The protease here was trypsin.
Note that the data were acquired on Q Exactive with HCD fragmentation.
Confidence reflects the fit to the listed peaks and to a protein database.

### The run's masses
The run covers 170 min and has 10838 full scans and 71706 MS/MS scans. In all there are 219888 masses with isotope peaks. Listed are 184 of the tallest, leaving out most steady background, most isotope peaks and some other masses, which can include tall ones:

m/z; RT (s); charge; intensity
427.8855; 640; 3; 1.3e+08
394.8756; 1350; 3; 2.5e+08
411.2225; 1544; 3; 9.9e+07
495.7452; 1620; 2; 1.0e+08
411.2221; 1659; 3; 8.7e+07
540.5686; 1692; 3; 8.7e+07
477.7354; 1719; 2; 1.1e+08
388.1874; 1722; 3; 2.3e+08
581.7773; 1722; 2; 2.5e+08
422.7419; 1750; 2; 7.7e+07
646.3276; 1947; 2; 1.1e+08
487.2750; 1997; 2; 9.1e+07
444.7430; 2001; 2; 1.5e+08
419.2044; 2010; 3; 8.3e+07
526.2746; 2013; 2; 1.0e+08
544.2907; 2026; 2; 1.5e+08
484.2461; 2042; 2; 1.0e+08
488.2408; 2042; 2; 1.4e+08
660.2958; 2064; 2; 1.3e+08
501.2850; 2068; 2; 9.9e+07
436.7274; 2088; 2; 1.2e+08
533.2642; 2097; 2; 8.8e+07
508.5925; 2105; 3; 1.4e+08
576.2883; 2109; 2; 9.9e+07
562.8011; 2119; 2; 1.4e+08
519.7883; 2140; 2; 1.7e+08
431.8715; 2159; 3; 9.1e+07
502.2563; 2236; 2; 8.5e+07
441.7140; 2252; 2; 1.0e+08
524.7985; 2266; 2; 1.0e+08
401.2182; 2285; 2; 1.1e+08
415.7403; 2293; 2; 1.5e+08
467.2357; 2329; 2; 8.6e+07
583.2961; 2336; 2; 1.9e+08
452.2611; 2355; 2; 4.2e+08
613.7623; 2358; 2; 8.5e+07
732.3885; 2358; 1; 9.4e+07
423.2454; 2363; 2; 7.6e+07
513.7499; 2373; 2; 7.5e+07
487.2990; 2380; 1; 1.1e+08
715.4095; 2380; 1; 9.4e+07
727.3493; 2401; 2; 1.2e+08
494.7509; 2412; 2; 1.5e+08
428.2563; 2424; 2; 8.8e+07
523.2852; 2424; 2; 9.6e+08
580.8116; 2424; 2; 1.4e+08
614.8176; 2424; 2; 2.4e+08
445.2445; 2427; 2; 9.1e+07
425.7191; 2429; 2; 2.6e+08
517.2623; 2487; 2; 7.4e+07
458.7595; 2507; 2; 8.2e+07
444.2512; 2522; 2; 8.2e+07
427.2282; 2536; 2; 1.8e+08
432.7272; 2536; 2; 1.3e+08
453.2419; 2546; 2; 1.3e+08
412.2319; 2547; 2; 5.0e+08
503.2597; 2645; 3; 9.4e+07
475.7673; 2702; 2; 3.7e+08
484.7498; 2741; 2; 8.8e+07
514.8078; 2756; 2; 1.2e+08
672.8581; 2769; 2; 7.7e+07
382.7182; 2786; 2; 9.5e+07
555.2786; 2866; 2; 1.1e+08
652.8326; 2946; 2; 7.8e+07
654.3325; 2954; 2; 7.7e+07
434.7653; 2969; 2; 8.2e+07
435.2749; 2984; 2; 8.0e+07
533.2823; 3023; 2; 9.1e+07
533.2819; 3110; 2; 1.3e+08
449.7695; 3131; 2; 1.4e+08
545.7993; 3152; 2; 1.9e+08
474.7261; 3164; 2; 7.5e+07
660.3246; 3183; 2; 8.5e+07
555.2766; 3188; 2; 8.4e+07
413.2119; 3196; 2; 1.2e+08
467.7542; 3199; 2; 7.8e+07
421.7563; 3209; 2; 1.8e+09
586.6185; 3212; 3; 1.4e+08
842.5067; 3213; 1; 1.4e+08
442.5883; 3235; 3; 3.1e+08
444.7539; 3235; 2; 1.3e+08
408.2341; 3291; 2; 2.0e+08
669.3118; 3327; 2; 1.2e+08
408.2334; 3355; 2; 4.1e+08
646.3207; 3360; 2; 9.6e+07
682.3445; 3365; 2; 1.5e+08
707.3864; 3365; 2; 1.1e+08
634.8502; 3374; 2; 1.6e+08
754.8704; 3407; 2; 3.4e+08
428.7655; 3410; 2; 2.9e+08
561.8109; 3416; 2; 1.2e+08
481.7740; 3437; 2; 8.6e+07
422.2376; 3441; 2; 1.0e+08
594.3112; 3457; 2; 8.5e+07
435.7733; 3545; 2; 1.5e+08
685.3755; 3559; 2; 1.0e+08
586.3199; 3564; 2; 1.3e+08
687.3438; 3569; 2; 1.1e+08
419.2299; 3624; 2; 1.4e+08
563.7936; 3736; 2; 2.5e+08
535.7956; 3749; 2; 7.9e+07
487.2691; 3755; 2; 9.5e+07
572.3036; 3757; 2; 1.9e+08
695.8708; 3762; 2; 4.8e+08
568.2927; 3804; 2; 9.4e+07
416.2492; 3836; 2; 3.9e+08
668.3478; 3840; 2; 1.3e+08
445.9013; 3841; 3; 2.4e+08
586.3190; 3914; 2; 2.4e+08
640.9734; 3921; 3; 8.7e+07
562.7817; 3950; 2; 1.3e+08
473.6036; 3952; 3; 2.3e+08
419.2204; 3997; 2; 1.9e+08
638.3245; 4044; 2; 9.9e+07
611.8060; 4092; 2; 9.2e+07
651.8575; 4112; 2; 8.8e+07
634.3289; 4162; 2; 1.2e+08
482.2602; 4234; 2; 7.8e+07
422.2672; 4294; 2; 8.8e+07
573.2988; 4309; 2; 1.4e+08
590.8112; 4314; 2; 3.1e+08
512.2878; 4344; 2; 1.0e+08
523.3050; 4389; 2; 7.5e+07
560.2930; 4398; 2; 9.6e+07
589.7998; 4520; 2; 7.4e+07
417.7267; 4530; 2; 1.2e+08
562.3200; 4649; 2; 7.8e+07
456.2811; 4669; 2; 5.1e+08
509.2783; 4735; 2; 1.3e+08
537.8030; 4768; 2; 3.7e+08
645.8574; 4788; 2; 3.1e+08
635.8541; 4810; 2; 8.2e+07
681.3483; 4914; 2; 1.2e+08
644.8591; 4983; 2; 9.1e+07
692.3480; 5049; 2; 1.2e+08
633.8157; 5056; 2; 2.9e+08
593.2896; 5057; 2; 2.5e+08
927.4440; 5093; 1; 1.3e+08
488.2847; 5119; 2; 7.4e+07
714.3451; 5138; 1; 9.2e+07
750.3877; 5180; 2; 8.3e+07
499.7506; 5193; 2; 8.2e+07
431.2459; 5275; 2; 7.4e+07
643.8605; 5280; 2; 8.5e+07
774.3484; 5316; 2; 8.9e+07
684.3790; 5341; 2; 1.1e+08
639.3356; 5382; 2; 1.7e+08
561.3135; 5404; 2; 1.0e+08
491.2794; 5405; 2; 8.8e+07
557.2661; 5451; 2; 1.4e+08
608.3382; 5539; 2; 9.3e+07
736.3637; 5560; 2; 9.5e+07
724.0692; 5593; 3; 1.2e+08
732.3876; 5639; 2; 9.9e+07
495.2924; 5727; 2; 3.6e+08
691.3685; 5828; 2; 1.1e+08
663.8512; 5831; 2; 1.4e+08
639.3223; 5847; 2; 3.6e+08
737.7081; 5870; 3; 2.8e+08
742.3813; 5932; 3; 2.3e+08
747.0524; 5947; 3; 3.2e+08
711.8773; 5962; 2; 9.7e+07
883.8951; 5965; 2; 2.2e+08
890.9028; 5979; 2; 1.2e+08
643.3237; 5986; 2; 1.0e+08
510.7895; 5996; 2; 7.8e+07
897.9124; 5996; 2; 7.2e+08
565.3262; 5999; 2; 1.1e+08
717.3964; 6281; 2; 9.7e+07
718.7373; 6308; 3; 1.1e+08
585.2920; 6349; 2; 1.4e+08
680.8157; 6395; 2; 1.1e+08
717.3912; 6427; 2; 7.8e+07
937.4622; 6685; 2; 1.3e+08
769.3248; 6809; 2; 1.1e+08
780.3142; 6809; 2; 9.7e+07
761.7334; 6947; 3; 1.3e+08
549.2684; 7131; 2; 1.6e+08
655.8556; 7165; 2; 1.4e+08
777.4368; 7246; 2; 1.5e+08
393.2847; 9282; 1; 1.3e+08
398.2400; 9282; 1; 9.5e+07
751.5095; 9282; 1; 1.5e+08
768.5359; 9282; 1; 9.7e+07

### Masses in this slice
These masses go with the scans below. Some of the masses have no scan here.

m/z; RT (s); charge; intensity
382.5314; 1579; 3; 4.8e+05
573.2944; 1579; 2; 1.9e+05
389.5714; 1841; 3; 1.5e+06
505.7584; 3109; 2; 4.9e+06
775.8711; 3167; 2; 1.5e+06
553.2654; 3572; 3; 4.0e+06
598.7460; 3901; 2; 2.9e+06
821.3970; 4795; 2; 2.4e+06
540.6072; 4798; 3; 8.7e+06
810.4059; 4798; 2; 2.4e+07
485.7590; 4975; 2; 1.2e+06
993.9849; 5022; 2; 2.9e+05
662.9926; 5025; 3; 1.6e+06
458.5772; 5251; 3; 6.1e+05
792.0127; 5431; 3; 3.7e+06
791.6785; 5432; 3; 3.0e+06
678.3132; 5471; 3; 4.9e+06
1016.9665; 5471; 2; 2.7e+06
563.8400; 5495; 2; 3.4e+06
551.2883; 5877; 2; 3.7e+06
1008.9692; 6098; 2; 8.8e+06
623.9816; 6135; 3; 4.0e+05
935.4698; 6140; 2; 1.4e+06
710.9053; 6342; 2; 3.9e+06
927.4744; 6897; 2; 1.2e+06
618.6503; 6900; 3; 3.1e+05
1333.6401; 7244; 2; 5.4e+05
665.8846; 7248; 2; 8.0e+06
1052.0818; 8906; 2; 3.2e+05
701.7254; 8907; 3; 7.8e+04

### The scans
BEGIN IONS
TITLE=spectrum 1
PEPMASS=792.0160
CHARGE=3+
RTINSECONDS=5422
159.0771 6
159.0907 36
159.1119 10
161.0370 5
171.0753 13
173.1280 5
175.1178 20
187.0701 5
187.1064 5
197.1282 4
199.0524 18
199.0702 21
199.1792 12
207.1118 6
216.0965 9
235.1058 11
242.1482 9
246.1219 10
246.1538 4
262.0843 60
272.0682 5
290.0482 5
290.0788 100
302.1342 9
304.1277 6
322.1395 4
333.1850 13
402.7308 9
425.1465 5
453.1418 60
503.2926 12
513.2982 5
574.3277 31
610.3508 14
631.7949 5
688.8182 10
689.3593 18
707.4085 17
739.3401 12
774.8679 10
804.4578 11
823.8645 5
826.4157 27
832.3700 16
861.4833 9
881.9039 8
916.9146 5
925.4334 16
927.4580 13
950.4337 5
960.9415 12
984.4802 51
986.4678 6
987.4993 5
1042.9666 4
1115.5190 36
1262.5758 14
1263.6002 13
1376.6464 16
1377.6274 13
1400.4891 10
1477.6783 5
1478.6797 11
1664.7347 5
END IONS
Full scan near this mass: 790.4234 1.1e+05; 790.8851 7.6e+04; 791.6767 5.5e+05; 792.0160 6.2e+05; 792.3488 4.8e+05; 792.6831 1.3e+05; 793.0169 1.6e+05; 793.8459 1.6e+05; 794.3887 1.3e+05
Labelled peaks: 175.1178 = y_1; 246.1538 = y_2; 826.4157 = y_8; 927.4580 = y_9; 984.4802 = y_10; 1115.5190 = y_11; 1262.5758 = y_12; 631.7949 = y_12++; 1376.6464 = y_13; 688.8182 = y_13++; 1477.6783 = y_14; 739.3401 = y_14++; 774.8679 = y_15++; 832.3700 = y_16++; 881.9039 = y_17++; 925.4334 = y_18++; 960.9415 = y_19++; 290.0788 = b_2; 453.1418 = b_3; 823.8645 = y_16-NH3++; 916.9146 = y_18-NH3++; 272.0682 = b_2-H2O; 262.0843 = a_2; 425.1465 = a_3; 159.0771 = int. AS; 159.1119 = int. SV-CO; 187.0701 = int. DA; 187.1064 = int. SV; 207.1118 = int. YA-CO; 216.0965 = int. TN; 235.1058 = int. YA; 242.1482 = int. AGL; 302.1342 = int. SVD; 304.1277 = int. YAS-H2O; 322.1395 = int. YAS; 1478.6797 = y_14 13C
Shortlist:
* C[Carbamidomethyl]EYASVDATNFMGTH[Oxidation]DAGLAAR isolated at M+1, 0.99

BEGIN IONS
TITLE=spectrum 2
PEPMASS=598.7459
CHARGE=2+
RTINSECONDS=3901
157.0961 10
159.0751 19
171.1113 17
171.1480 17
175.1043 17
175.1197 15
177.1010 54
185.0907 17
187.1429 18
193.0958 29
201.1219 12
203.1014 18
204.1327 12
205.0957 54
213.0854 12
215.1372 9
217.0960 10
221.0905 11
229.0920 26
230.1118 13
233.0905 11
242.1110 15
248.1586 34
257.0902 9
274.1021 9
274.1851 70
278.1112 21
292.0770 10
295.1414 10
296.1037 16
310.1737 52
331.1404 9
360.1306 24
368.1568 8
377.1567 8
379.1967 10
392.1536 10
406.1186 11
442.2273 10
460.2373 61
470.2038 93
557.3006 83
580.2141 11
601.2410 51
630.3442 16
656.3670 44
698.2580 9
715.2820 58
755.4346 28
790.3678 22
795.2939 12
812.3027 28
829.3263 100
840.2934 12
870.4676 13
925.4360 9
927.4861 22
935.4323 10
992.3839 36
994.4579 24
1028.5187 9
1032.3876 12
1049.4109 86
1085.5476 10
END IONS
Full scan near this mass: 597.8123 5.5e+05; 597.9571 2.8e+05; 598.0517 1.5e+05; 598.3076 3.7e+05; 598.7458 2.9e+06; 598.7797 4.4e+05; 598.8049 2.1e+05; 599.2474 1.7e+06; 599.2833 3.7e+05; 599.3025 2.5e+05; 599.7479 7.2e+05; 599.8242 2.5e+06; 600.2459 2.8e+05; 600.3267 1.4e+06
Labelled peaks: 310.1737 = y_2; 470.2038 = y_3; 601.2410 = y_4; 715.2820 = y_5; 829.3263 = y_6; 992.3839 = y_7; 1049.4109 = y_8; 205.0957 = b_2; 368.1568 = b_3; 698.2580 = y_5-NH3; 812.3027 = y_6-NH3; 1032.3876 = y_8-NH3; 177.1010 = a_2; 193.0958 = int. GY-CO; 221.0905 = int. GY; 229.0920 = int. NN; 278.1112 = int. YN; 292.0770 = int. MC[Carbamidomethyl]; 360.1306 = int. NNM; 392.1536 = int. YNN; 406.1186 = int. NMC[Carbamidomethyl]
Shortlist:
* FGYNNMC[Carbamidomethyl]YK, 0.99

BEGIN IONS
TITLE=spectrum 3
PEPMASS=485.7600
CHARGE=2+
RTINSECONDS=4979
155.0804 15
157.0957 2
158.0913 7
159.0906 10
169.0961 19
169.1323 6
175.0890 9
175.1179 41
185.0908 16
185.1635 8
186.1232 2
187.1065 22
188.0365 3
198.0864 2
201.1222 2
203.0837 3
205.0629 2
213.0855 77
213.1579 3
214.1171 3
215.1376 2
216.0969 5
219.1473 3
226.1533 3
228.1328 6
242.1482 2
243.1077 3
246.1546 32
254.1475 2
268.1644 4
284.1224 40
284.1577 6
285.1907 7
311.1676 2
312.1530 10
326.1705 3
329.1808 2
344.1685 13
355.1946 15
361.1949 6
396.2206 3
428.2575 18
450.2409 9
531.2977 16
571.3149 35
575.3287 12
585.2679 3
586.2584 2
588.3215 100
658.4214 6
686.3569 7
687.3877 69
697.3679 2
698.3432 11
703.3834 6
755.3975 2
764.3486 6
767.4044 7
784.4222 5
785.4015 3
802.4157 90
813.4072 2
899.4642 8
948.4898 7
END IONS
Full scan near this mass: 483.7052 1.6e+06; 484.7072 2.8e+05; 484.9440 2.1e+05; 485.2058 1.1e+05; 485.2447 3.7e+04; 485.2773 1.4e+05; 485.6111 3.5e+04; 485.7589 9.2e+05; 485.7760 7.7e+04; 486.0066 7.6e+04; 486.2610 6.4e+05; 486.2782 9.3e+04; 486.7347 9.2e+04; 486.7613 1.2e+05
Labelled peaks: 175.1179 = y_1; 361.1949 = y_2; 531.2977 = y_4; 588.3215 = y_5; 687.3877 = y_6; 802.4157 = y_7; 899.4642 = y_8; 450.2409 = y_8++; 169.0961 = b_2; 284.1224 = b_3; 158.0913 = y_1-NH3; 344.1685 = y_2-NH3; 157.0957 = int. VG; 185.0908 = int. PD-CO; 213.0855 = int. PD; 214.1171 = int. VGG; 228.1328 = int. GGL; 312.1530 = int. PDV; 159.0906 = W immonium
Shortlist:
* APDVGGLWR, 0.99

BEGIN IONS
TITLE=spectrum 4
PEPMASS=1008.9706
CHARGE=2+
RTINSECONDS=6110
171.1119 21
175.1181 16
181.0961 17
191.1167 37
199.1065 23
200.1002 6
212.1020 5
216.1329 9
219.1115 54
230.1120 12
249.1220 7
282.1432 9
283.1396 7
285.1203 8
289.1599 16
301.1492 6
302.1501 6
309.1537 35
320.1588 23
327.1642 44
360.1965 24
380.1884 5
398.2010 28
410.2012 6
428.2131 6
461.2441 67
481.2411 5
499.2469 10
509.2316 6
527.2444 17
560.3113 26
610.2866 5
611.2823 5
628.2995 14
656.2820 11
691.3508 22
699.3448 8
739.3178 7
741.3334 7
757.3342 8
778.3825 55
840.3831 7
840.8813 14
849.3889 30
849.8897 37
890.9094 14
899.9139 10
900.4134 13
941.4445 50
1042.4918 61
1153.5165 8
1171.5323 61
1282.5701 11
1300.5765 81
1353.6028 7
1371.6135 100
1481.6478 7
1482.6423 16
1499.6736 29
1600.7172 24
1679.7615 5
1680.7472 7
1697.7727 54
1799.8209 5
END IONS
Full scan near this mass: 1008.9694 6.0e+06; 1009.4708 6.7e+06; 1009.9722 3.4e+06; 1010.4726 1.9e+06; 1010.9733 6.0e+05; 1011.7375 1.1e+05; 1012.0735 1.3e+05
Labelled peaks: 175.1181 = y_1; 289.1599 = y_2; 360.1965 = y_3; 461.2441 = y_4; 560.3113 = y_5; 691.3508 = y_6; 778.3825 = y_7; 941.4445 = y_8; 1042.4918 = y_9; 1171.5323 = y_10; 1300.5765 = y_11; 1371.6135 = y_12; 1499.6736 = y_13; 1600.7172 = y_14; 1697.7727 = y_15; 849.3889 = y_15++; 899.9139 = y_16++; 219.1115 = b_2; 320.1588 = b_3; 1153.5165 = y_10-H2O; 1282.5701 = y_11-H2O; 1353.6028 = y_12-H2O; 1481.6478 = y_13-H2O; 1482.6423 = y_13-NH3; 741.3334 = y_13-H2O++; 1679.7615 = y_15-H2O; 1680.7472 = y_15-NH3; 840.3831 = y_15-H2O++; 840.8813 = y_15-NH3++; 890.9094 = y_16-H2O++; 302.1501 = b_3-H2O; 628.2995 = b_6-H2O; 699.3448 = b_7-H2O; 191.1167 = a_2; 171.1119 = int. TP-CO; 181.0961 = int. TP-H2O; 199.1065 = int. TP; 200.1002 = int. QA; 212.1020 = int. TQ-H2O; 230.1120 = int. TQ; 249.1220 = int. FT; 283.1396 = int. TQA-H2O; 301.1492 = int. TQA; 309.1537 = int. PTQ-H2O; 327.1642 = int. PTQ; 398.2010 = int. PTQA; 428.2131 = int. TPTQ; 527.2444 = int. PTQAE; 656.2820 = int. PTQAEE; 849.8897 = y_15++ 13C; 900.4134 = y_16++ 13C
Shortlist:
* AFTPTQAEETYSMVTANR, 0.99

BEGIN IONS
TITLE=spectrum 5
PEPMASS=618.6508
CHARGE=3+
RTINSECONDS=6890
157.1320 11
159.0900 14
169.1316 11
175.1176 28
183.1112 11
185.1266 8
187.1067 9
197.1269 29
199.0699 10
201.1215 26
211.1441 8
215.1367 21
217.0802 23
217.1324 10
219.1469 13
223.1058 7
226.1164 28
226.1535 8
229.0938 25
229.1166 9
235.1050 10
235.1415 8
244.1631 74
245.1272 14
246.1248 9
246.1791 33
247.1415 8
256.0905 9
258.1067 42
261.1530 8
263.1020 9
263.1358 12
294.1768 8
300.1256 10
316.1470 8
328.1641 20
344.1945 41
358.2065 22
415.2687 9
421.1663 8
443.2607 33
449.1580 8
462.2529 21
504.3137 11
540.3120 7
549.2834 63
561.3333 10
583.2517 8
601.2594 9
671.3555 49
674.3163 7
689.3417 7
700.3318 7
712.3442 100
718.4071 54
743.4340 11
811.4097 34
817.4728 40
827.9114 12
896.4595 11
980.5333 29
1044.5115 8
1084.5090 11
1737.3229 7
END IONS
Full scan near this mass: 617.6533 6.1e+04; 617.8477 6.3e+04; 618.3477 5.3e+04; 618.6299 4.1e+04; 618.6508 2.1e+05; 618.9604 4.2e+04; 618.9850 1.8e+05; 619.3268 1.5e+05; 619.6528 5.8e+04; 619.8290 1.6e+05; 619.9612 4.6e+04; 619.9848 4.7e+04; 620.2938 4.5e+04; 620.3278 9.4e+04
Labelled peaks: 246.1791 = y_2; 462.2529 = y_4; 549.2834 = y_5; 712.3442 = y_6; 811.4097 = y_7; 1084.5090 = y_10; 197.1269 = b_2; 344.1945 = b_3; 443.2607 = b_4; 540.3120 = b_5; 671.3555 = b_6; 896.4595 = b_9-H2O; 169.1316 = a_2; 415.2687 = a_4; 316.1470 = int. SEV; 328.1641 = int. VPM; 601.2594 = int. PMVGSE
Shortlist:
* VPFVPMVGSEVYSSEVK, 0.99

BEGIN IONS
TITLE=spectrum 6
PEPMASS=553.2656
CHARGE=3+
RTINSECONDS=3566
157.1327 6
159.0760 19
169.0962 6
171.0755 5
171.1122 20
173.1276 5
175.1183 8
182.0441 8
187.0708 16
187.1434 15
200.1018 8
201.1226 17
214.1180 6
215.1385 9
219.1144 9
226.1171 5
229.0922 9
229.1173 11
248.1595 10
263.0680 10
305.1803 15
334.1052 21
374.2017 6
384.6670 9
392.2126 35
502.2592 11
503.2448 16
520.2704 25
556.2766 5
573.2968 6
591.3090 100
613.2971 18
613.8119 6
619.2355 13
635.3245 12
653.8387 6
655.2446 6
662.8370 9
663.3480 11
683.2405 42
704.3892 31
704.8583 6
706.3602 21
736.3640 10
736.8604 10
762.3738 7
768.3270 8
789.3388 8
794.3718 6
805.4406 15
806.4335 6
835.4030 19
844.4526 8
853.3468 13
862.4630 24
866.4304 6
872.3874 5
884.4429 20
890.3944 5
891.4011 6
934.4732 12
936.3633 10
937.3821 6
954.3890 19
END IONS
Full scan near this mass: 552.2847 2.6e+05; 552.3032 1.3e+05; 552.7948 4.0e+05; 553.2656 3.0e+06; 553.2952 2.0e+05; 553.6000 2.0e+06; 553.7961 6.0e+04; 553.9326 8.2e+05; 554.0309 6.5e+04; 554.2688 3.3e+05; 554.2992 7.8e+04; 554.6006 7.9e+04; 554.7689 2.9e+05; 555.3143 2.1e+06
Labelled peaks: -
Shortlist: unidentified

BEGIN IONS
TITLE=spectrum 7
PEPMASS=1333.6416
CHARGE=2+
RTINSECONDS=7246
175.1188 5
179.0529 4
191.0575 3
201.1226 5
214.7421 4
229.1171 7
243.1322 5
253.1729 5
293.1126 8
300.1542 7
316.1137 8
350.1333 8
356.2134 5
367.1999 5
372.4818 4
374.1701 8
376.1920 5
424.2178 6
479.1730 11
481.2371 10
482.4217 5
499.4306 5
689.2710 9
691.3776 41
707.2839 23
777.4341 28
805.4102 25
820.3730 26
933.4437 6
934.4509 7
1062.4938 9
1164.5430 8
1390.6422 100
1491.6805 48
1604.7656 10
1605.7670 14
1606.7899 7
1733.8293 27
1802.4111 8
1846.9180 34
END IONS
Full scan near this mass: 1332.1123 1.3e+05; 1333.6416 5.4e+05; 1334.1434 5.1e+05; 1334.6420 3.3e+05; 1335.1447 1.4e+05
Labelled peaks: -
Shortlist: none found

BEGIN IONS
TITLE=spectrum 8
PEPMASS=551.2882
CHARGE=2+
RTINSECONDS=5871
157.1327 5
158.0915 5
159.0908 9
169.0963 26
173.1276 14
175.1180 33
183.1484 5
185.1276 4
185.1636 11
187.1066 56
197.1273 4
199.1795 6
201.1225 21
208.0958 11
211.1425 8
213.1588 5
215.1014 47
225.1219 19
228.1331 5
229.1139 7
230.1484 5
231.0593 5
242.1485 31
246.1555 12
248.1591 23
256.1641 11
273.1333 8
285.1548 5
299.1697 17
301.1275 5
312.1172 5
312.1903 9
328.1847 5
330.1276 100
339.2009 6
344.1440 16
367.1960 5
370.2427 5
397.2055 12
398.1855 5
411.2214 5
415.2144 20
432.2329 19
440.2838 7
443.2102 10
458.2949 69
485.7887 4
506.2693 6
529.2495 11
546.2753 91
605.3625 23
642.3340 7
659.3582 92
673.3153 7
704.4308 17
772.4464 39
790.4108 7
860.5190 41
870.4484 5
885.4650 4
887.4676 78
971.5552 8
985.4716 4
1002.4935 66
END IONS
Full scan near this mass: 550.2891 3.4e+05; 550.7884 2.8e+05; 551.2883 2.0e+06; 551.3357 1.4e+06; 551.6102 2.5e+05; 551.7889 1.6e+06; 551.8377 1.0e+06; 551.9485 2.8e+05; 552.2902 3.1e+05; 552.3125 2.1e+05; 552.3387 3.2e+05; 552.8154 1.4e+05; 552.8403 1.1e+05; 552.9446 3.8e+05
Labelled peaks: 175.1180 = y_1; 246.1555 = y_2; 432.2329 = y_3; 546.2753 = y_4; 659.3582 = y_5; 772.4464 = y_6; 887.4676 = y_7; 1002.4935 = y_8; 215.1014 = b_2; 330.1276 = b_3; 443.2102 = b_4; 158.0915 = y_1-NH3; 529.2495 = y_4-NH3; 642.3340 = y_5-NH3; 870.4484 = y_7-NH3; 985.4716 = y_8-NH3; 312.1172 = b_3-H2O; 187.1066 = a_2; 415.2144 = a_4; 228.1331 = int. IN; 231.0593 = int. DD; 273.1333 = int. NW-CO; 301.1275 = int. NW; 344.1440 = int. DDL; 159.0908 = W immonium
Shortlist:
* VDDLINWAR, 0.99

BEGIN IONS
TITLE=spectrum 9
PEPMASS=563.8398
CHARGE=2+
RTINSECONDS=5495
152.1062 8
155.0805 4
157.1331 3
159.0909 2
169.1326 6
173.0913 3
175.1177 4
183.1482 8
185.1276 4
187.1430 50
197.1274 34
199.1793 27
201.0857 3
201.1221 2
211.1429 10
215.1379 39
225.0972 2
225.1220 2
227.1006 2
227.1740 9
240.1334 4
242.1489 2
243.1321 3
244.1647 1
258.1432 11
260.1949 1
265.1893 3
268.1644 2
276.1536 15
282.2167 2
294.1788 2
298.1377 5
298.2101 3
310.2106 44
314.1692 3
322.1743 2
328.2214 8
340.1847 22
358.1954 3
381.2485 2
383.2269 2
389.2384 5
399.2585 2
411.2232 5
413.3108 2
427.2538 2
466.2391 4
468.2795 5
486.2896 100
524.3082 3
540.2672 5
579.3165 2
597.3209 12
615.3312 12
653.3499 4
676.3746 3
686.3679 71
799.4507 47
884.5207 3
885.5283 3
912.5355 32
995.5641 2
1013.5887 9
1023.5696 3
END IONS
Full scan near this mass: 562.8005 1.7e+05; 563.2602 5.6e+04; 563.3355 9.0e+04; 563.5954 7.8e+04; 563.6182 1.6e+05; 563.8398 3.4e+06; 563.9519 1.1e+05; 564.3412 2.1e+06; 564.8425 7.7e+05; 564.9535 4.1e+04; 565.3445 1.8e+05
Labelled peaks: 276.1536 = y_2; 389.2384 = y_3; 486.2896 = y_4; 615.3312 = y_5; 686.3679 = y_6; 799.4507 = y_7; 912.5355 = y_8; 1013.5887 = y_9; 215.1379 = b_2; 328.2214 = b_3; 258.1432 = y_2-H2O; 468.2795 = y_4-H2O; 597.3209 = y_5-H2O; 995.5641 = y_9-H2O; 197.1274 = b_2-H2O; 310.2106 = b_3-H2O; 187.1430 = a_2; 157.1331 = int. IA-CO; 173.0913 = int. AE-CO; 183.1482 = int. PL-CO; 185.1276 = int. IA; 199.1793 = int. LI-CO; 201.0857 = int. AE; 211.1429 = int. PL; 225.1220 = int. LE-H2O; 227.1006 = int. EP; 227.1740 = int. LI; 243.1321 = int. LE; 298.1377 = int. AEP; 298.2101 = int. LIA; 314.1692 = int. IAE; 322.1743 = int. EPL-H2O; 340.1847 = int. EPL; 399.2585 = int. TLIA; 411.2232 = int. IAEP; 427.2538 = int. LIAE
Shortlist:
* LTLIAEPLEK, 0.99

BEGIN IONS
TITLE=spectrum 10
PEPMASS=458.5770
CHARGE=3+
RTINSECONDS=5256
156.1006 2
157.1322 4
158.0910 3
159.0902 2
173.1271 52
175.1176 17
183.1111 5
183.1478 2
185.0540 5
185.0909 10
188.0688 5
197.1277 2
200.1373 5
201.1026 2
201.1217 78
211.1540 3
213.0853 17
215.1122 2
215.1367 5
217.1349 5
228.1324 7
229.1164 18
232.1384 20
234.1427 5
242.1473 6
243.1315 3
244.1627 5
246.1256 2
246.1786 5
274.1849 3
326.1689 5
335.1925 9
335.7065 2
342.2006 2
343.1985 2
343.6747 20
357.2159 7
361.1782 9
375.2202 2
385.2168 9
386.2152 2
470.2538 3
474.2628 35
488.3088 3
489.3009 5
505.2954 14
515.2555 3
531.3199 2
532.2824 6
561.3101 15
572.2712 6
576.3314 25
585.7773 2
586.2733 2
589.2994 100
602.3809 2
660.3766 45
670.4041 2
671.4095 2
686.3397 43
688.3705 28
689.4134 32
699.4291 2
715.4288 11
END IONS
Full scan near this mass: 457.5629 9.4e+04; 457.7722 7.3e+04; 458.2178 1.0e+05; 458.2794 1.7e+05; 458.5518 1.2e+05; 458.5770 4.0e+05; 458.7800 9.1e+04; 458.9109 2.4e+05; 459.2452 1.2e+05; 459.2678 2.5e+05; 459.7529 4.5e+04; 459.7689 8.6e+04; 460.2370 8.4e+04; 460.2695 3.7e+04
Labelled peaks: 175.1176 = y_1; 232.1384 = y_2; 361.1782 = y_3; 474.2628 = y_4; 686.3397 = y_6; 343.6747 = y_6++; 385.2168 = b_3; 532.2824 = b_4; 589.2994 = b_5; 688.3705 = b_6; 158.0910 = y_1-NH3; 215.1122 = y_2-NH3; 515.2555 = b_4-NH3; 572.2712 = b_5-NH3; 561.3101 = a_5; 660.3766 = a_6; 326.1689 = int. PDL
Shortlist:
* RVEFGVPDLEGR, 0.99

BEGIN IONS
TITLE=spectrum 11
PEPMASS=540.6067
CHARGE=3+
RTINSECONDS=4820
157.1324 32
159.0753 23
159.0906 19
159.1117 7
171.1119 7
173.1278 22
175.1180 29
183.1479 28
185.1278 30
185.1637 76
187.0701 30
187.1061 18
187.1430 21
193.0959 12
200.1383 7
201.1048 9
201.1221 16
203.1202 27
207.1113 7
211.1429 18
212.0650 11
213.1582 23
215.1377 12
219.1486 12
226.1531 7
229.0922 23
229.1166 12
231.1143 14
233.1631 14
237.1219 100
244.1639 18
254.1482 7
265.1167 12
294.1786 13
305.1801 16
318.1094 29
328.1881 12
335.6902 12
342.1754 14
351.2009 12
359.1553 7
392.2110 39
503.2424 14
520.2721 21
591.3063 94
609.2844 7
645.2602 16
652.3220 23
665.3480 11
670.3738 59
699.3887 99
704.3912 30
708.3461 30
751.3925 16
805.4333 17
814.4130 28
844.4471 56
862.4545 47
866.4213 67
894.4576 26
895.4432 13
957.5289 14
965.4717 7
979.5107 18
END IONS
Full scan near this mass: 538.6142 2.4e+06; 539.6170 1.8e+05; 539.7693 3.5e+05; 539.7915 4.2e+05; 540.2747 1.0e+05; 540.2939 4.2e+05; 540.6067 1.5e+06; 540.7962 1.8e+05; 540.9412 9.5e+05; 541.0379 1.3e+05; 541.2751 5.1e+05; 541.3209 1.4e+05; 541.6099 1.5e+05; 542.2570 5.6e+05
Labelled peaks: 305.1801 = y_3; 392.2110 = y_4; 520.2721 = y_5; 591.3063 = y_6; 704.3912 = y_7; 805.4333 = y_8; 862.4545 = y_9; 187.0701 = b_2; 318.1094 = b_3; 645.2602 = b_6; 503.2424 = y_5-NH3; 844.4471 = y_9-H2O; 957.5289 = y_10-H2O; 159.0753 = a_2; 342.1754 = int. NNL
Shortlist:
* ADMVNNLGTIAQSGTK, 0.99

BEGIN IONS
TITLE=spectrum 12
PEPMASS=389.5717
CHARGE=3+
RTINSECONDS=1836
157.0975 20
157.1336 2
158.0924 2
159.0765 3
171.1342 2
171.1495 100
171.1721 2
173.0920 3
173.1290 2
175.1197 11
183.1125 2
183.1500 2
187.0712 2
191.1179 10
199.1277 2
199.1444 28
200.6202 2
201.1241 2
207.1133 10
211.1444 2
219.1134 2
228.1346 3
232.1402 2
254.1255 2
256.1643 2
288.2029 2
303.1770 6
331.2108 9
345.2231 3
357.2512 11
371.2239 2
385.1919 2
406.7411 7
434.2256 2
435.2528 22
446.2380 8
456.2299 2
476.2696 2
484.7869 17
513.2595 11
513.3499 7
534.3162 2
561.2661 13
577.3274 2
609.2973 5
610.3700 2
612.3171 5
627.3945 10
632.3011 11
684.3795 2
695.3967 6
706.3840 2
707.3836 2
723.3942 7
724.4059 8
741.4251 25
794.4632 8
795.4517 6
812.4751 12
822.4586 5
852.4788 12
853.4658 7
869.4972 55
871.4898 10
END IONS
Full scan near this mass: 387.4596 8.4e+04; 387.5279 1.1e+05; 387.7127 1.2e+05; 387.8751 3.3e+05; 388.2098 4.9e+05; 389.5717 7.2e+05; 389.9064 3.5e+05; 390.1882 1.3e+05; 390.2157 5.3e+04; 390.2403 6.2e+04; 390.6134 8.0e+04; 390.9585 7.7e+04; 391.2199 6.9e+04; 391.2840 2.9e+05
Labelled peaks: 357.2512 = y_3; 513.3499 = y_4; 627.3945 = y_5; 371.2239 = y_6++; 812.4751 = y_7; 406.7411 = y_7++; 869.4972 = y_8; 435.2528 = y_8++; 484.7869 = y_9++; 534.3162 = y_10++; 199.1444 = b_2; 610.3700 = y_5-NH3; 724.4059 = y_6-NH3; 795.4517 = y_7-NH3; 852.4788 = y_8-NH3; 476.2696 = y_9-NH3++; 171.1495 = a_2; 157.0975 = int. VG; 183.1500 = int. PL-CO; 211.1444 = int. PL; 228.1346 = int. VGA; 256.1643 = int. VVG; 385.1919 = int. NNR; 456.2299 = int. ANNR
Shortlist:
* VVVGANNRPLK, 0.99

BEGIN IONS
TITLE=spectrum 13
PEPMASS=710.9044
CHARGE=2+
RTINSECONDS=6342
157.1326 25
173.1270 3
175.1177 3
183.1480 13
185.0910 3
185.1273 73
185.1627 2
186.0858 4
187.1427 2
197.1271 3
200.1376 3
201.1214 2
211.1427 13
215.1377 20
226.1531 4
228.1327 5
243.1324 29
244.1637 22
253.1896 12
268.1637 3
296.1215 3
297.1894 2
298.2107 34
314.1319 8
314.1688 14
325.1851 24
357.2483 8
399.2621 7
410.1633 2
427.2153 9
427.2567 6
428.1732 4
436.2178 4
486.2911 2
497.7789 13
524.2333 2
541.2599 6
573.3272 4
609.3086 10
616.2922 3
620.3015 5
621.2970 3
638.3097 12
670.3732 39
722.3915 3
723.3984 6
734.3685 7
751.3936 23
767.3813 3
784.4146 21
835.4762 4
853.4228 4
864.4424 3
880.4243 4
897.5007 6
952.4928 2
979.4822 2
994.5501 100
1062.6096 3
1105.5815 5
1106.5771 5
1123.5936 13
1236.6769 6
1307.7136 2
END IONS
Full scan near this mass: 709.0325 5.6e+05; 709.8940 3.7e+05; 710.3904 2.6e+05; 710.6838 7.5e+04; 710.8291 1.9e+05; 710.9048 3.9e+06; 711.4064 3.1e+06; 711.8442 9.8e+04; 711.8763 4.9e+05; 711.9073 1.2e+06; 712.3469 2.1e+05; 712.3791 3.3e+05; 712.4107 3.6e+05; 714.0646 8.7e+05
Labelled peaks: 244.1637 = y_2; 357.2483 = y_3; 486.2911 = y_4; 573.3272 = y_5; 670.3732 = y_6; 784.4146 = y_7; 897.5007 = y_8; 994.5501 = y_9; 497.7789 = y_9++; 1123.5936 = y_10; 1236.6769 = y_11; 1307.7136 = y_12; 185.1273 = b_2; 298.2107 = b_3; 427.2567 = b_4; 226.1531 = y_2-H2O; 1105.5815 = y_10-H2O; 1106.5771 = y_10-NH3; 157.1326 = a_2; 183.1480 = int. PL-CO; 185.0910 = int. PS; 200.1376 = int. LN-CO; 211.1427 = int. PL; 215.1377 = int. IE-CO; 228.1327 = int. LN; 243.1324 = int. IE; 296.1215 = int. PSE-H2O; 314.1319 = int. PSE; 314.1688 = int. AIE; 325.1851 = int. PLN; 427.2153 = int. PSEL; 428.1732 = int. NPSE; 638.3097 = int. PLNPSE
Shortlist:
* LAIEPLNPSELPK, 0.99

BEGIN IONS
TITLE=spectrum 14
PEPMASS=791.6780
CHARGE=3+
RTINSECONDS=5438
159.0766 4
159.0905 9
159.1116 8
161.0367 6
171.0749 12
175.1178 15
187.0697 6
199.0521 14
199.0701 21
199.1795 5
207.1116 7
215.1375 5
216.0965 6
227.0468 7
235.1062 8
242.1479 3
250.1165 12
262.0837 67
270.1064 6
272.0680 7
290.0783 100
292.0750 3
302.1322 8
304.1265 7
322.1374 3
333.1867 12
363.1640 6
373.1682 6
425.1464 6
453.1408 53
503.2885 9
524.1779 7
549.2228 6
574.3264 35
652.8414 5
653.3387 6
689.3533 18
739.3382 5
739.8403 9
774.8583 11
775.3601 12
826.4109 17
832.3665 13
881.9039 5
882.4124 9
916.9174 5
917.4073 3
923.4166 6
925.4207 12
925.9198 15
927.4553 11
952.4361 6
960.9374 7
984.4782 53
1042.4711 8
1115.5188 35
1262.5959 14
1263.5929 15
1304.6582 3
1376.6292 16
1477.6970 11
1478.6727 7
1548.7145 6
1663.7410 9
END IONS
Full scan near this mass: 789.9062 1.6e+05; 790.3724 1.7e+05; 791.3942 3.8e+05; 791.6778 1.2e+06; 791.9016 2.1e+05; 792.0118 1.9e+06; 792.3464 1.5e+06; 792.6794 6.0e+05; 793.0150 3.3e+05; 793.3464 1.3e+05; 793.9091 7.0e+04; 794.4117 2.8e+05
Labelled peaks: 175.1178 = y_1; 826.4109 = y_8; 927.4553 = y_9; 984.4782 = y_10; 1115.5188 = y_11; 1262.5959 = y_12; 1376.6292 = y_13; 739.3382 = y_14++; 1548.7145 = y_15; 774.8583 = y_15++; 1663.7410 = y_16; 832.3665 = y_16++; 881.9039 = y_17++; 925.4207 = y_18++; 960.9374 = y_19++; 1042.4711 = y_20++; 290.0783 = b_2; 453.1408 = b_3; 524.1779 = b_4; 916.9174 = y_18-NH3++; 952.4361 = y_19-NH3++; 272.0680 = b_2-H2O; 262.0837 = a_2; 425.1464 = a_3; 159.0766 = int. AS; 187.0697 = int. DA; 207.1116 = int. YA-CO; 216.0965 = int. TN; 235.1062 = int. YA; 242.1479 = int. AGL; 302.1322 = int. SVD; 304.1265 = int. YAS-H2O; 322.1374 = int. YAS; 363.1640 = int. TNF; 373.1682 = int. ASVD; 775.3601 = y_15++ 13C; 882.4124 = y_17++ 13C; 925.9198 = y_18++ 13C; 1263.5929 = y_12 13C
Shortlist:
* C[Carbamidomethyl]EYASVDATNFMGTH[Oxidation]DAGLAAR, 0.99

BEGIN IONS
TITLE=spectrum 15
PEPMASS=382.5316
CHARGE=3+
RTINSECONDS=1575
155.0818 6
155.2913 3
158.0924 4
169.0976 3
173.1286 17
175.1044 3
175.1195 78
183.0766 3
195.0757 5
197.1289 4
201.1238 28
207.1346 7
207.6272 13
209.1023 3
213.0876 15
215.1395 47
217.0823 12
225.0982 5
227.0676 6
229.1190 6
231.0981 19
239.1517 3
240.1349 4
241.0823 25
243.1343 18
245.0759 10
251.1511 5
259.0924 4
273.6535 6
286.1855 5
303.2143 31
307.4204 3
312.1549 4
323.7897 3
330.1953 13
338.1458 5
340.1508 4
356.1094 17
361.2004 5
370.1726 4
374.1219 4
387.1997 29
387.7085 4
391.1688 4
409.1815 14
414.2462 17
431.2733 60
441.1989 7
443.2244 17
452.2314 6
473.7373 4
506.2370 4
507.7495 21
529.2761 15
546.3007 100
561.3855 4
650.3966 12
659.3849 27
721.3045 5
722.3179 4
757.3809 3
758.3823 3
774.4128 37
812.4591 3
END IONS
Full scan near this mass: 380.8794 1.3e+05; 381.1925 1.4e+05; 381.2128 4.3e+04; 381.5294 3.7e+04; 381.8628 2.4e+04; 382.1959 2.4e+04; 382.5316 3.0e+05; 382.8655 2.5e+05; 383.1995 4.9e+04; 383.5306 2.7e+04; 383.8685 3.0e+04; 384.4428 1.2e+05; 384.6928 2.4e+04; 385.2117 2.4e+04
Labelled peaks: 175.1195 = y_1; 303.2143 = y_2; 431.2733 = y_3; 546.3007 = y_4; 273.6535 = y_4++; 659.3849 = y_5; 330.1953 = y_5++; 774.4128 = y_6; 387.7085 = y_6++; 452.2314 = y_7++; 243.1343 = b_2; 158.0924 = y_1-NH3; 286.1855 = y_2-NH3; 414.2462 = y_3-NH3; 207.6272 = y_3-NH3++; 529.2761 = y_4-NH3; 757.3809 = y_6-NH3; 443.2244 = y_7-H2O++; 507.7495 = y_8-H2O++; 215.1395 = a_2; 201.1238 = int. DI-CO; 217.0823 = int. ED-CO; 227.0676 = int. ED-H2O; 229.1190 = int. DI; 231.0981 = int. EE-CO; 241.0823 = int. EE-H2O; 245.0759 = int. ED; 259.0924 = int. EE; 356.1094 = int. EED-H2O; 374.1219 = int. EED
Shortlist:
* LEEDIDQKR, 0.99

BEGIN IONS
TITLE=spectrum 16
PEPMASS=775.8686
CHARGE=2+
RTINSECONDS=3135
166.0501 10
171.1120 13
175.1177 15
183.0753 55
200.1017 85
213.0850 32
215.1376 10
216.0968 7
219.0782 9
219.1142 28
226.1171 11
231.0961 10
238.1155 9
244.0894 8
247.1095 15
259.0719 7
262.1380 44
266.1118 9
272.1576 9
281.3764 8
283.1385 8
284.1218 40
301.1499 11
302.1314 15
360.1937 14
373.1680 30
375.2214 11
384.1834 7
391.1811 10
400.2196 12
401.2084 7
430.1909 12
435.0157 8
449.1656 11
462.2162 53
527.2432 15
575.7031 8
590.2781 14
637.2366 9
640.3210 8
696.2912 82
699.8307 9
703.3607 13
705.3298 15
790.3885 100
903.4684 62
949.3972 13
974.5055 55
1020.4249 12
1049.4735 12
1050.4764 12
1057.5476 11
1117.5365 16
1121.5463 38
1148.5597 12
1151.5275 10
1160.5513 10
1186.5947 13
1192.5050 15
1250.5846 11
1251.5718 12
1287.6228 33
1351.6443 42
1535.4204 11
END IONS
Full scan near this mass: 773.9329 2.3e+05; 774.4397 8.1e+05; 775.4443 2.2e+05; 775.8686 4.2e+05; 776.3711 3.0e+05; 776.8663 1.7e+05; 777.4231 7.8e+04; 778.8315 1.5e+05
Labelled peaks: 262.1380 = y_2; 391.1811 = y_3; 462.2162 = y_4; 590.2781 = y_5; 703.3607 = y_6; 790.3885 = y_7; 903.4684 = y_8; 974.5055 = y_9; 1121.5463 = y_10; 1250.5846 = y_11; 1351.6443 = y_12; 200.1017 = b_2; 301.1499 = b_3; 430.1909 = b_4; 1160.5513 = b_11; 373.1680 = y_3-H2O; 1057.5476 = y_10-CH4SO; 1186.5947 = y_11-CH4SO; 183.0753 = b_2-NH3; 283.1385 = b_3-H2O; 284.1218 = b_3-NH3; 213.0850 = int. TE-H2O; 219.0782 = int. M[Oxidation]A; 231.0961 = int. TE; 272.1576 = int. AIS; 400.2196 = int. SLQA; 449.1656 = int. TEM[Oxidation]A
Shortlist:
* AQTEM[Oxidation]AISLQAEDK, 0.99

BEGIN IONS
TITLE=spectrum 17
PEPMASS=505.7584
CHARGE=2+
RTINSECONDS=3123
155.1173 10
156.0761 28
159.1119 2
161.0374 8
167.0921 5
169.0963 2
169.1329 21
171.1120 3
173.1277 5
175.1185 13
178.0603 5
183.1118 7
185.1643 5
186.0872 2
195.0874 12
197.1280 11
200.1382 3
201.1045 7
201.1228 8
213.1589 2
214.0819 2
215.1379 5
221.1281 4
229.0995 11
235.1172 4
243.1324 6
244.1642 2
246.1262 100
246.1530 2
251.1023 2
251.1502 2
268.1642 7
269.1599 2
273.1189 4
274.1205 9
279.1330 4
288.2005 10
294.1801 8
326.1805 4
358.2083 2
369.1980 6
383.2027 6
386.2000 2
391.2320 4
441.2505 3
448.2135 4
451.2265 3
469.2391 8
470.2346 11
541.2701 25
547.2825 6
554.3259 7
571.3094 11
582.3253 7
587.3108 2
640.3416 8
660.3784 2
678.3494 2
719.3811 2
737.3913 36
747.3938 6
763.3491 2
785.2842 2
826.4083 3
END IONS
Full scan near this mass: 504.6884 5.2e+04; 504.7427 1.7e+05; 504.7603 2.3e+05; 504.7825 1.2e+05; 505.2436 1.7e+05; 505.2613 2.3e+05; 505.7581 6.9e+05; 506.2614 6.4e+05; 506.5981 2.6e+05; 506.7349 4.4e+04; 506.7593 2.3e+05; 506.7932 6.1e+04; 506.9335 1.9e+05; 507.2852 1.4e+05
Labelled peaks: 156.0761 = y_1; 269.1599 = y_2; 326.1805 = y_3; 383.2027 = y_4; 640.3416 = y_7; 737.3913 = y_8; 369.1980 = y_8++; 274.1205 = b_2; 251.1502 = y_2-H2O; 719.3811 = y_8-H2O; 246.1262 = a_2; 169.1329 = int. PV-CO; 171.1120 = int. VA; 197.1280 = int. PV; 268.1642 = int. PVA; 273.1189 = int. ASGG; 469.2391 = int. PVASGG
Shortlist:
* C[Carbamidomethyl]LPVASGGIH, 0.99

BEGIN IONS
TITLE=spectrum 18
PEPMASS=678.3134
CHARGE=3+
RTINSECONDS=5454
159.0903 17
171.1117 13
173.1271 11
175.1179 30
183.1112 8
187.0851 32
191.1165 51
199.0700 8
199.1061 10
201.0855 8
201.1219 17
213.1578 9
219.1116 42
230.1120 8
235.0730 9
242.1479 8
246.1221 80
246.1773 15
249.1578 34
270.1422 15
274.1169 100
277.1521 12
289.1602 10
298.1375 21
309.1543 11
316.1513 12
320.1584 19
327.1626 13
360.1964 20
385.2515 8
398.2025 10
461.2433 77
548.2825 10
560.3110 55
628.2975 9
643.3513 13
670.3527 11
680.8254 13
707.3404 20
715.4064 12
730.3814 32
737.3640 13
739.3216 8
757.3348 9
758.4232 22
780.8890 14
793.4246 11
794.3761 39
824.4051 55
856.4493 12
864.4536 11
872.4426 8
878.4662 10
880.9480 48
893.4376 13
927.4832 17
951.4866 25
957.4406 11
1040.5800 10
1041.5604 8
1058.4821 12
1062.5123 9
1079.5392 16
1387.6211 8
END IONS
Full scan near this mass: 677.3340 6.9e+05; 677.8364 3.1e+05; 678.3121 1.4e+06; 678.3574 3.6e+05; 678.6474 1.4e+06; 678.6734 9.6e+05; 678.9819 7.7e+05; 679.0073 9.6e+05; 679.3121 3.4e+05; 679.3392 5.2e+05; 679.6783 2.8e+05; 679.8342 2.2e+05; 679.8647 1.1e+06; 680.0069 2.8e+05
Against scan 4, the neutral mass is about 15.99 Da heavier. Shared peaks include that scan's b_2, b_3, y_1, y_2, y_3, y_4 and y_5. Shifted by that mass: that scan's y_6 to 707.3404, y_7 to 794.3761, y_8 to 957.4406, y_9 to 1058.4821.
Labelled peaks: 175.1179 = y_1; 289.1602 = y_2; 360.1964 = y_3; 461.2433 = y_4; 560.3110 = y_5; 707.3404 = y_6; 794.3761 = y_7; 957.4406 = y_8; 1058.4821 = y_9; 219.1116 = b_2; 320.1584 = b_3; 643.3513 = y_6-CH4SO; 730.3814 = y_7-CH4SO; 893.4376 = y_8-CH4SO; 191.1165 = a_2; 309.1543 = int. PTQ-H2O; 327.1626 = int. PTQ; 398.2025 = int. PTQA
Shortlist:
* AFTPTQAEETYSM[Oxidation]VTANR, 0.99

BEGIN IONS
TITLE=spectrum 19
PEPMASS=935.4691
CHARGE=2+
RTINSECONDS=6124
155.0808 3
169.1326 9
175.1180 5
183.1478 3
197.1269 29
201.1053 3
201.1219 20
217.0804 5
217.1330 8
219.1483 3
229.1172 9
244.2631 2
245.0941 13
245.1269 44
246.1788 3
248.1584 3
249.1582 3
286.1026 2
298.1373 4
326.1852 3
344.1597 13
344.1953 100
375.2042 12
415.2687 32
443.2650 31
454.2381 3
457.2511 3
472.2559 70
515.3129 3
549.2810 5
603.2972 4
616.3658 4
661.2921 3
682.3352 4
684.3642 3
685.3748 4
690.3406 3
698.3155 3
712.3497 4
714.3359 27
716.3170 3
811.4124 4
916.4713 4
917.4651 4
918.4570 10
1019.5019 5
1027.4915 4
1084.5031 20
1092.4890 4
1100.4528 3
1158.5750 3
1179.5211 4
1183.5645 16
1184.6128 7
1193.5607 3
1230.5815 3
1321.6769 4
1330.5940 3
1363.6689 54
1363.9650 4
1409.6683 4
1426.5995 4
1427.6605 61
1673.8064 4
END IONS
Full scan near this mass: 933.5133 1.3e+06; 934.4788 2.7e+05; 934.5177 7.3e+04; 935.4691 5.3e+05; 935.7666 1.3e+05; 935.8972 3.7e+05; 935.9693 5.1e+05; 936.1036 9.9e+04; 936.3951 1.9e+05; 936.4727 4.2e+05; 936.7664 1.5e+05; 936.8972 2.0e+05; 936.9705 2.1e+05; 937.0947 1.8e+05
Against scan 5, this peptide measures about 15.99 Da heavier. Shared peaks include that scan's b_2, b_3, b_4, y_2, y_5, y_6, y_7 and y_10.
Labelled peaks: 246.1788 = y_2; 549.2810 = y_5; 712.3497 = y_6; 811.4124 = y_7; 1027.4915 = y_9; 1084.5031 = y_10; 1183.5645 = y_11; 1330.5940 = y_12; 1427.6605 = y_13; 714.3359 = y_13++; 1673.8064 = y_15; 197.1269 = b_2; 344.1953 = b_3; 443.2650 = b_4; 1158.5750 = b_11; 1363.6689 = y_13-CH4SO; 1409.6683 = y_13-H2O; 682.3352 = y_13-CH4SO++; 326.1852 = b_3-H2O; 169.1326 = a_2; 415.2687 = a_4; 201.1219 = int. EV-CO; 217.0804 = int. SE; 217.1330 = int. PF-CO; 229.1172 = int. EV; 245.0941 = int. PM[Oxidation]; 245.1269 = int. PF; 344.1597 = int. VPM[Oxidation]
Shortlist:
* VPFVPM[Oxidation]VGSEVYSSEVK, 0.99

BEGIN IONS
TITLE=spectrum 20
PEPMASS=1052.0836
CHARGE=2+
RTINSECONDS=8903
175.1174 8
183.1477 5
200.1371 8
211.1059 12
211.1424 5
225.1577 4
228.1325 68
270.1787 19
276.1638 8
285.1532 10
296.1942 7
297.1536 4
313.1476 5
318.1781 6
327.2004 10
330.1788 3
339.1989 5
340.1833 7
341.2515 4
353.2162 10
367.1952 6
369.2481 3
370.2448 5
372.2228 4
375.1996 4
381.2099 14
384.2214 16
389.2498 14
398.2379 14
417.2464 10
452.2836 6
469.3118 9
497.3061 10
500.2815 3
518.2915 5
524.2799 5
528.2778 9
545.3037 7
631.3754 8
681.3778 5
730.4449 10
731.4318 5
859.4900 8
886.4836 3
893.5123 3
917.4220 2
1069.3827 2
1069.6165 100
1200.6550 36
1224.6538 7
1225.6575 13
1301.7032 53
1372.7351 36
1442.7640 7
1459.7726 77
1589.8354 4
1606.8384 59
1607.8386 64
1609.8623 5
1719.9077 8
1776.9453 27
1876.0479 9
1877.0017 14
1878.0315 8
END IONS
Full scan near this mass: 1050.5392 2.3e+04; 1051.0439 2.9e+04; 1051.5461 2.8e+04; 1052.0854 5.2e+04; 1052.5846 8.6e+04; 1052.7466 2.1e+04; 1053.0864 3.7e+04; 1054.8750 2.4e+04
Labelled peaks: 175.1174 = y_1; 276.1638 = y_2; 389.2498 = y_3; 518.2915 = y_4; 631.3754 = y_5; 730.4449 = y_6; 859.4900 = y_7; 1069.6165 = y_9; 1200.6550 = y_10; 1301.7032 = y_11; 1372.7351 = y_12; 1459.7726 = y_13; 1606.8384 = y_14; 1719.9077 = y_15; 1776.9453 = y_16; 228.1325 = b_2; 327.2004 = b_3; 384.2214 = b_4; 497.3061 = b_5; 372.2228 = y_3-NH3; 500.2815 = y_4-H2O; 1442.7640 = y_13-NH3; 1589.8354 = y_14-NH3; 211.1059 = b_2-NH3; 367.1952 = b_4-NH3; 200.1371 = a_2; 469.3118 = a_5; 183.1477 = int. PI-CO; 211.1424 = int. PI; 270.1787 = int. VGL; 285.1532 = int. QVG; 318.1781 = int. GLF; 340.1833 = int. PIE; 398.2379 = int. QVGL; 417.2464 = int. VGLF; 681.3778 = int. PIEVLE; 1607.8386 = y_14 13C
Shortlist:
* VQVGLFSATMPIEVLEITR, 0.99

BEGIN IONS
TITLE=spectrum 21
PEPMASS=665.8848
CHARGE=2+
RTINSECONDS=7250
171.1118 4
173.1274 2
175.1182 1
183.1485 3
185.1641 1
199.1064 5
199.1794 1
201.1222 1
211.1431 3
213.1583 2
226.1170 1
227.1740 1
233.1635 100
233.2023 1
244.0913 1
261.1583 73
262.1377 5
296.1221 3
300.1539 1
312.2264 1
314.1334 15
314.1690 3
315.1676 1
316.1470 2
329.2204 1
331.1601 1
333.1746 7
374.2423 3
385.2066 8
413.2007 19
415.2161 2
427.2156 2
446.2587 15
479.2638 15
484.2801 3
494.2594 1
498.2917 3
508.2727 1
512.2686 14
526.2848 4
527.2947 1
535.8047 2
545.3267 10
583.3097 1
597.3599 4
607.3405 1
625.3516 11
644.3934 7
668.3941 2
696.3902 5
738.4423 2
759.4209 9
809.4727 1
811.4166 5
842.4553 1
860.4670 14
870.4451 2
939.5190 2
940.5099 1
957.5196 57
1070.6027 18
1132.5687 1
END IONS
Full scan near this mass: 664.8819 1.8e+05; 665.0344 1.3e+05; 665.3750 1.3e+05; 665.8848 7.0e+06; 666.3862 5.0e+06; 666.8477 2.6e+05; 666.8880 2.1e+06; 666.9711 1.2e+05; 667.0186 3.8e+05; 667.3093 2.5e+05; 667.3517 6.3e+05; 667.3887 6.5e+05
Labelled peaks: 262.1377 = y_2; 333.1746 = y_3; 446.2587 = y_4; 545.3267 = y_5; 644.3934 = y_6; 759.4209 = y_7; 860.4670 = y_8; 957.5196 = y_9; 479.2638 = y_9++; 1070.6027 = y_10; 535.8047 = y_10++; 261.1583 = b_2; 374.2423 = b_3; 315.1676 = y_3-H2O; 316.1470 = y_3-NH3; 842.4553 = y_8-H2O; 527.2947 = y_10-NH3++; 233.1635 = a_2; 171.1118 = int. PT-CO; 183.1485 = int. LP-CO; 185.1641 = int. VL-CO; 199.1064 = int. PT; 199.1794 = int. IL-CO; 211.1431 = int. LP; 213.1583 = int. VL; 227.1740 = int. IL; 296.1221 = int. PTD-H2O; 300.1539 = int. LAD; 312.2264 = int. VVL; 314.1334 = int. PTD; 314.1690 = int. DVV; 413.2007 = int. PTDV; 415.2161 = int. TDVV; 427.2156 = int. LPTD; 512.2686 = int. PTDVV; 625.3516 = int. PTDVVL
Shortlist:
* FILPTDVVLADK, 0.99

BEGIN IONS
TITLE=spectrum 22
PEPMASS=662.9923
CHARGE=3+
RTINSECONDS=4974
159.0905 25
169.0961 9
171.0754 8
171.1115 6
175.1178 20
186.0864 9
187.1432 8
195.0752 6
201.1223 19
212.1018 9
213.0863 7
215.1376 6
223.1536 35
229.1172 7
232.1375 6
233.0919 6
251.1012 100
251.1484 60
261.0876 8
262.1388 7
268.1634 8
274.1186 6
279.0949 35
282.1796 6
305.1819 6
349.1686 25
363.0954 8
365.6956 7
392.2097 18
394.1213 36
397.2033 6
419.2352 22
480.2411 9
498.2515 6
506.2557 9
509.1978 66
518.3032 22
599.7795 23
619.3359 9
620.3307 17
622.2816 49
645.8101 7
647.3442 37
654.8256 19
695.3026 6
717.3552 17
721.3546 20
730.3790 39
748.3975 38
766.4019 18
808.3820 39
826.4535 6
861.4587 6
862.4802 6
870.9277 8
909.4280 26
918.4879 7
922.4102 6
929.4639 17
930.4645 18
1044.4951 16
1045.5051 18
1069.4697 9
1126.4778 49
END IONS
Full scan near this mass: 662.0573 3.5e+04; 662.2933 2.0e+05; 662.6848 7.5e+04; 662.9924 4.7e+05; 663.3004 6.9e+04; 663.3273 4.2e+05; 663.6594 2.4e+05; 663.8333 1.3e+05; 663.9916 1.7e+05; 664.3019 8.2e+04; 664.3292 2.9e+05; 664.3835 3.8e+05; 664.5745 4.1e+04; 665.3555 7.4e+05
Labelled peaks: 262.1388 = y_2; 349.1686 = y_3; 509.1978 = y_4; 622.2816 = y_5; 721.3546 = y_6; 808.3820 = y_7; 909.4280 = y_8; 1069.4697 = y_9; 1126.4778 = y_10; 251.1484 = b_2; 419.2352 = b_4; 518.3032 = b_5; 647.3442 = b_6; 748.3975 = b_7; 918.4879 = b_9; 730.3790 = b_7-H2O; 365.6956 = b_7-H2O++; 223.1536 = a_2; 169.0961 = int. PA; 171.1115 = int. AV; 187.1432 = int. TL-CO; 201.1223 = int. VE-CO; 215.1376 = int. TL; 229.1172 = int. VE; 268.1634 = int. PAV; 274.1186 = int. IC[Carbamidomethyl]; 282.1796 = int. LPA; 363.0954 = int. C[Carbamidomethyl]SD; 397.2033 = int. PAVE; 498.2515 = int. PAVET
Shortlist:
* HLPAVETLGC[Carbamidomethyl]TSVIC[Carbamidomethyl]SDK, 0.99

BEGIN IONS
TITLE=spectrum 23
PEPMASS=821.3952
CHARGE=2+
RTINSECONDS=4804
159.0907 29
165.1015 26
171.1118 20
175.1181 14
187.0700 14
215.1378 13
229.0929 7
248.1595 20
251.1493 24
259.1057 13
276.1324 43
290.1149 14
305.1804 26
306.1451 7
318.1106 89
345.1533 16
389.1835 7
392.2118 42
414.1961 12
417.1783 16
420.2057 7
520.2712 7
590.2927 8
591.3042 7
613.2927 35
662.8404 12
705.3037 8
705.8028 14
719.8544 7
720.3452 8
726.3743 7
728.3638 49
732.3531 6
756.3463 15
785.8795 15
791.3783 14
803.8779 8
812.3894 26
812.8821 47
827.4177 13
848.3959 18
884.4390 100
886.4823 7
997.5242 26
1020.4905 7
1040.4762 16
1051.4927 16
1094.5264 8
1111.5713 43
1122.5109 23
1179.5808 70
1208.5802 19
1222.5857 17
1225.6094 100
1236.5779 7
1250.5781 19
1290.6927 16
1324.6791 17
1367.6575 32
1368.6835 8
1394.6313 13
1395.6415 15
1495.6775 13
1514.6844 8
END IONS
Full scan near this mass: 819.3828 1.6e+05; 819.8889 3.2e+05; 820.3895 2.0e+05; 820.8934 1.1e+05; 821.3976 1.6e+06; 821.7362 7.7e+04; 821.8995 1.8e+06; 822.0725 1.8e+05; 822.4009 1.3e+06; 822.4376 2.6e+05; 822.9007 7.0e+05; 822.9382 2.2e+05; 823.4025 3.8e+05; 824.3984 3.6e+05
Labelled peaks: -
Shortlist: no confident match

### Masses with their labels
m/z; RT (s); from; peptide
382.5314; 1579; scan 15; LEEDIDQKR
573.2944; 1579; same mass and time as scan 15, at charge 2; LEEDIDQKR
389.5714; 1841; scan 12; VVVGANNRPLK
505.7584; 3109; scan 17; C[Carbamidomethyl]LPVASGGIH
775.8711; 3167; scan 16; AQTEM[Oxidation]AISLQAEDK
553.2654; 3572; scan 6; unlabelled
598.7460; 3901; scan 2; FGYNNMC[Carbamidomethyl]YK
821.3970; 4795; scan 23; unlabelled
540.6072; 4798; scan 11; ADMVNNLGTIAQSGTK
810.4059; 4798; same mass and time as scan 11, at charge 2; ADMVNNLGTIAQSGTK
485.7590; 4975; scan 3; APDVGGLWR
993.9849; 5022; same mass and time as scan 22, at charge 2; HLPAVETLGC[Carbamidomethyl]TSVIC[Carbamidomethyl]SDK
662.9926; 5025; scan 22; HLPAVETLGC[Carbamidomethyl]TSVIC[Carbamidomethyl]SDK
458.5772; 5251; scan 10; RVEFGVPDLEGR
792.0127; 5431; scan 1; C[Carbamidomethyl]EYASVDATNFMGTH[Oxidation]DAGLAAR isolated at M+1
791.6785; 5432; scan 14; C[Carbamidomethyl]EYASVDATNFMGTH[Oxidation]DAGLAAR
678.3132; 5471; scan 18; AFTPTQAEETYSM[Oxidation]VTANR
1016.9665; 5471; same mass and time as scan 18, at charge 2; AFTPTQAEETYSM[Oxidation]VTANR
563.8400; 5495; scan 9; LTLIAEPLEK
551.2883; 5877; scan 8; VDDLINWAR
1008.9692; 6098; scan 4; AFTPTQAEETYSMVTANR
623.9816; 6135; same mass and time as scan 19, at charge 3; VPFVPM[Oxidation]VGSEVYSSEVK
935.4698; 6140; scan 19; VPFVPM[Oxidation]VGSEVYSSEVK
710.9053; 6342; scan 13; LAIEPLNPSELPK
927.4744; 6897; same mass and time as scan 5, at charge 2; VPFVPMVGSEVYSSEVK
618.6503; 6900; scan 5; VPFVPMVGSEVYSSEVK
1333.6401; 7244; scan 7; unlabelled
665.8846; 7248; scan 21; FILPTDVVLADK
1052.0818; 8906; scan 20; VQVGLFSATMPIEVLEITR
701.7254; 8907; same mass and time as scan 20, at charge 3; VQVGLFSATMPIEVLEITR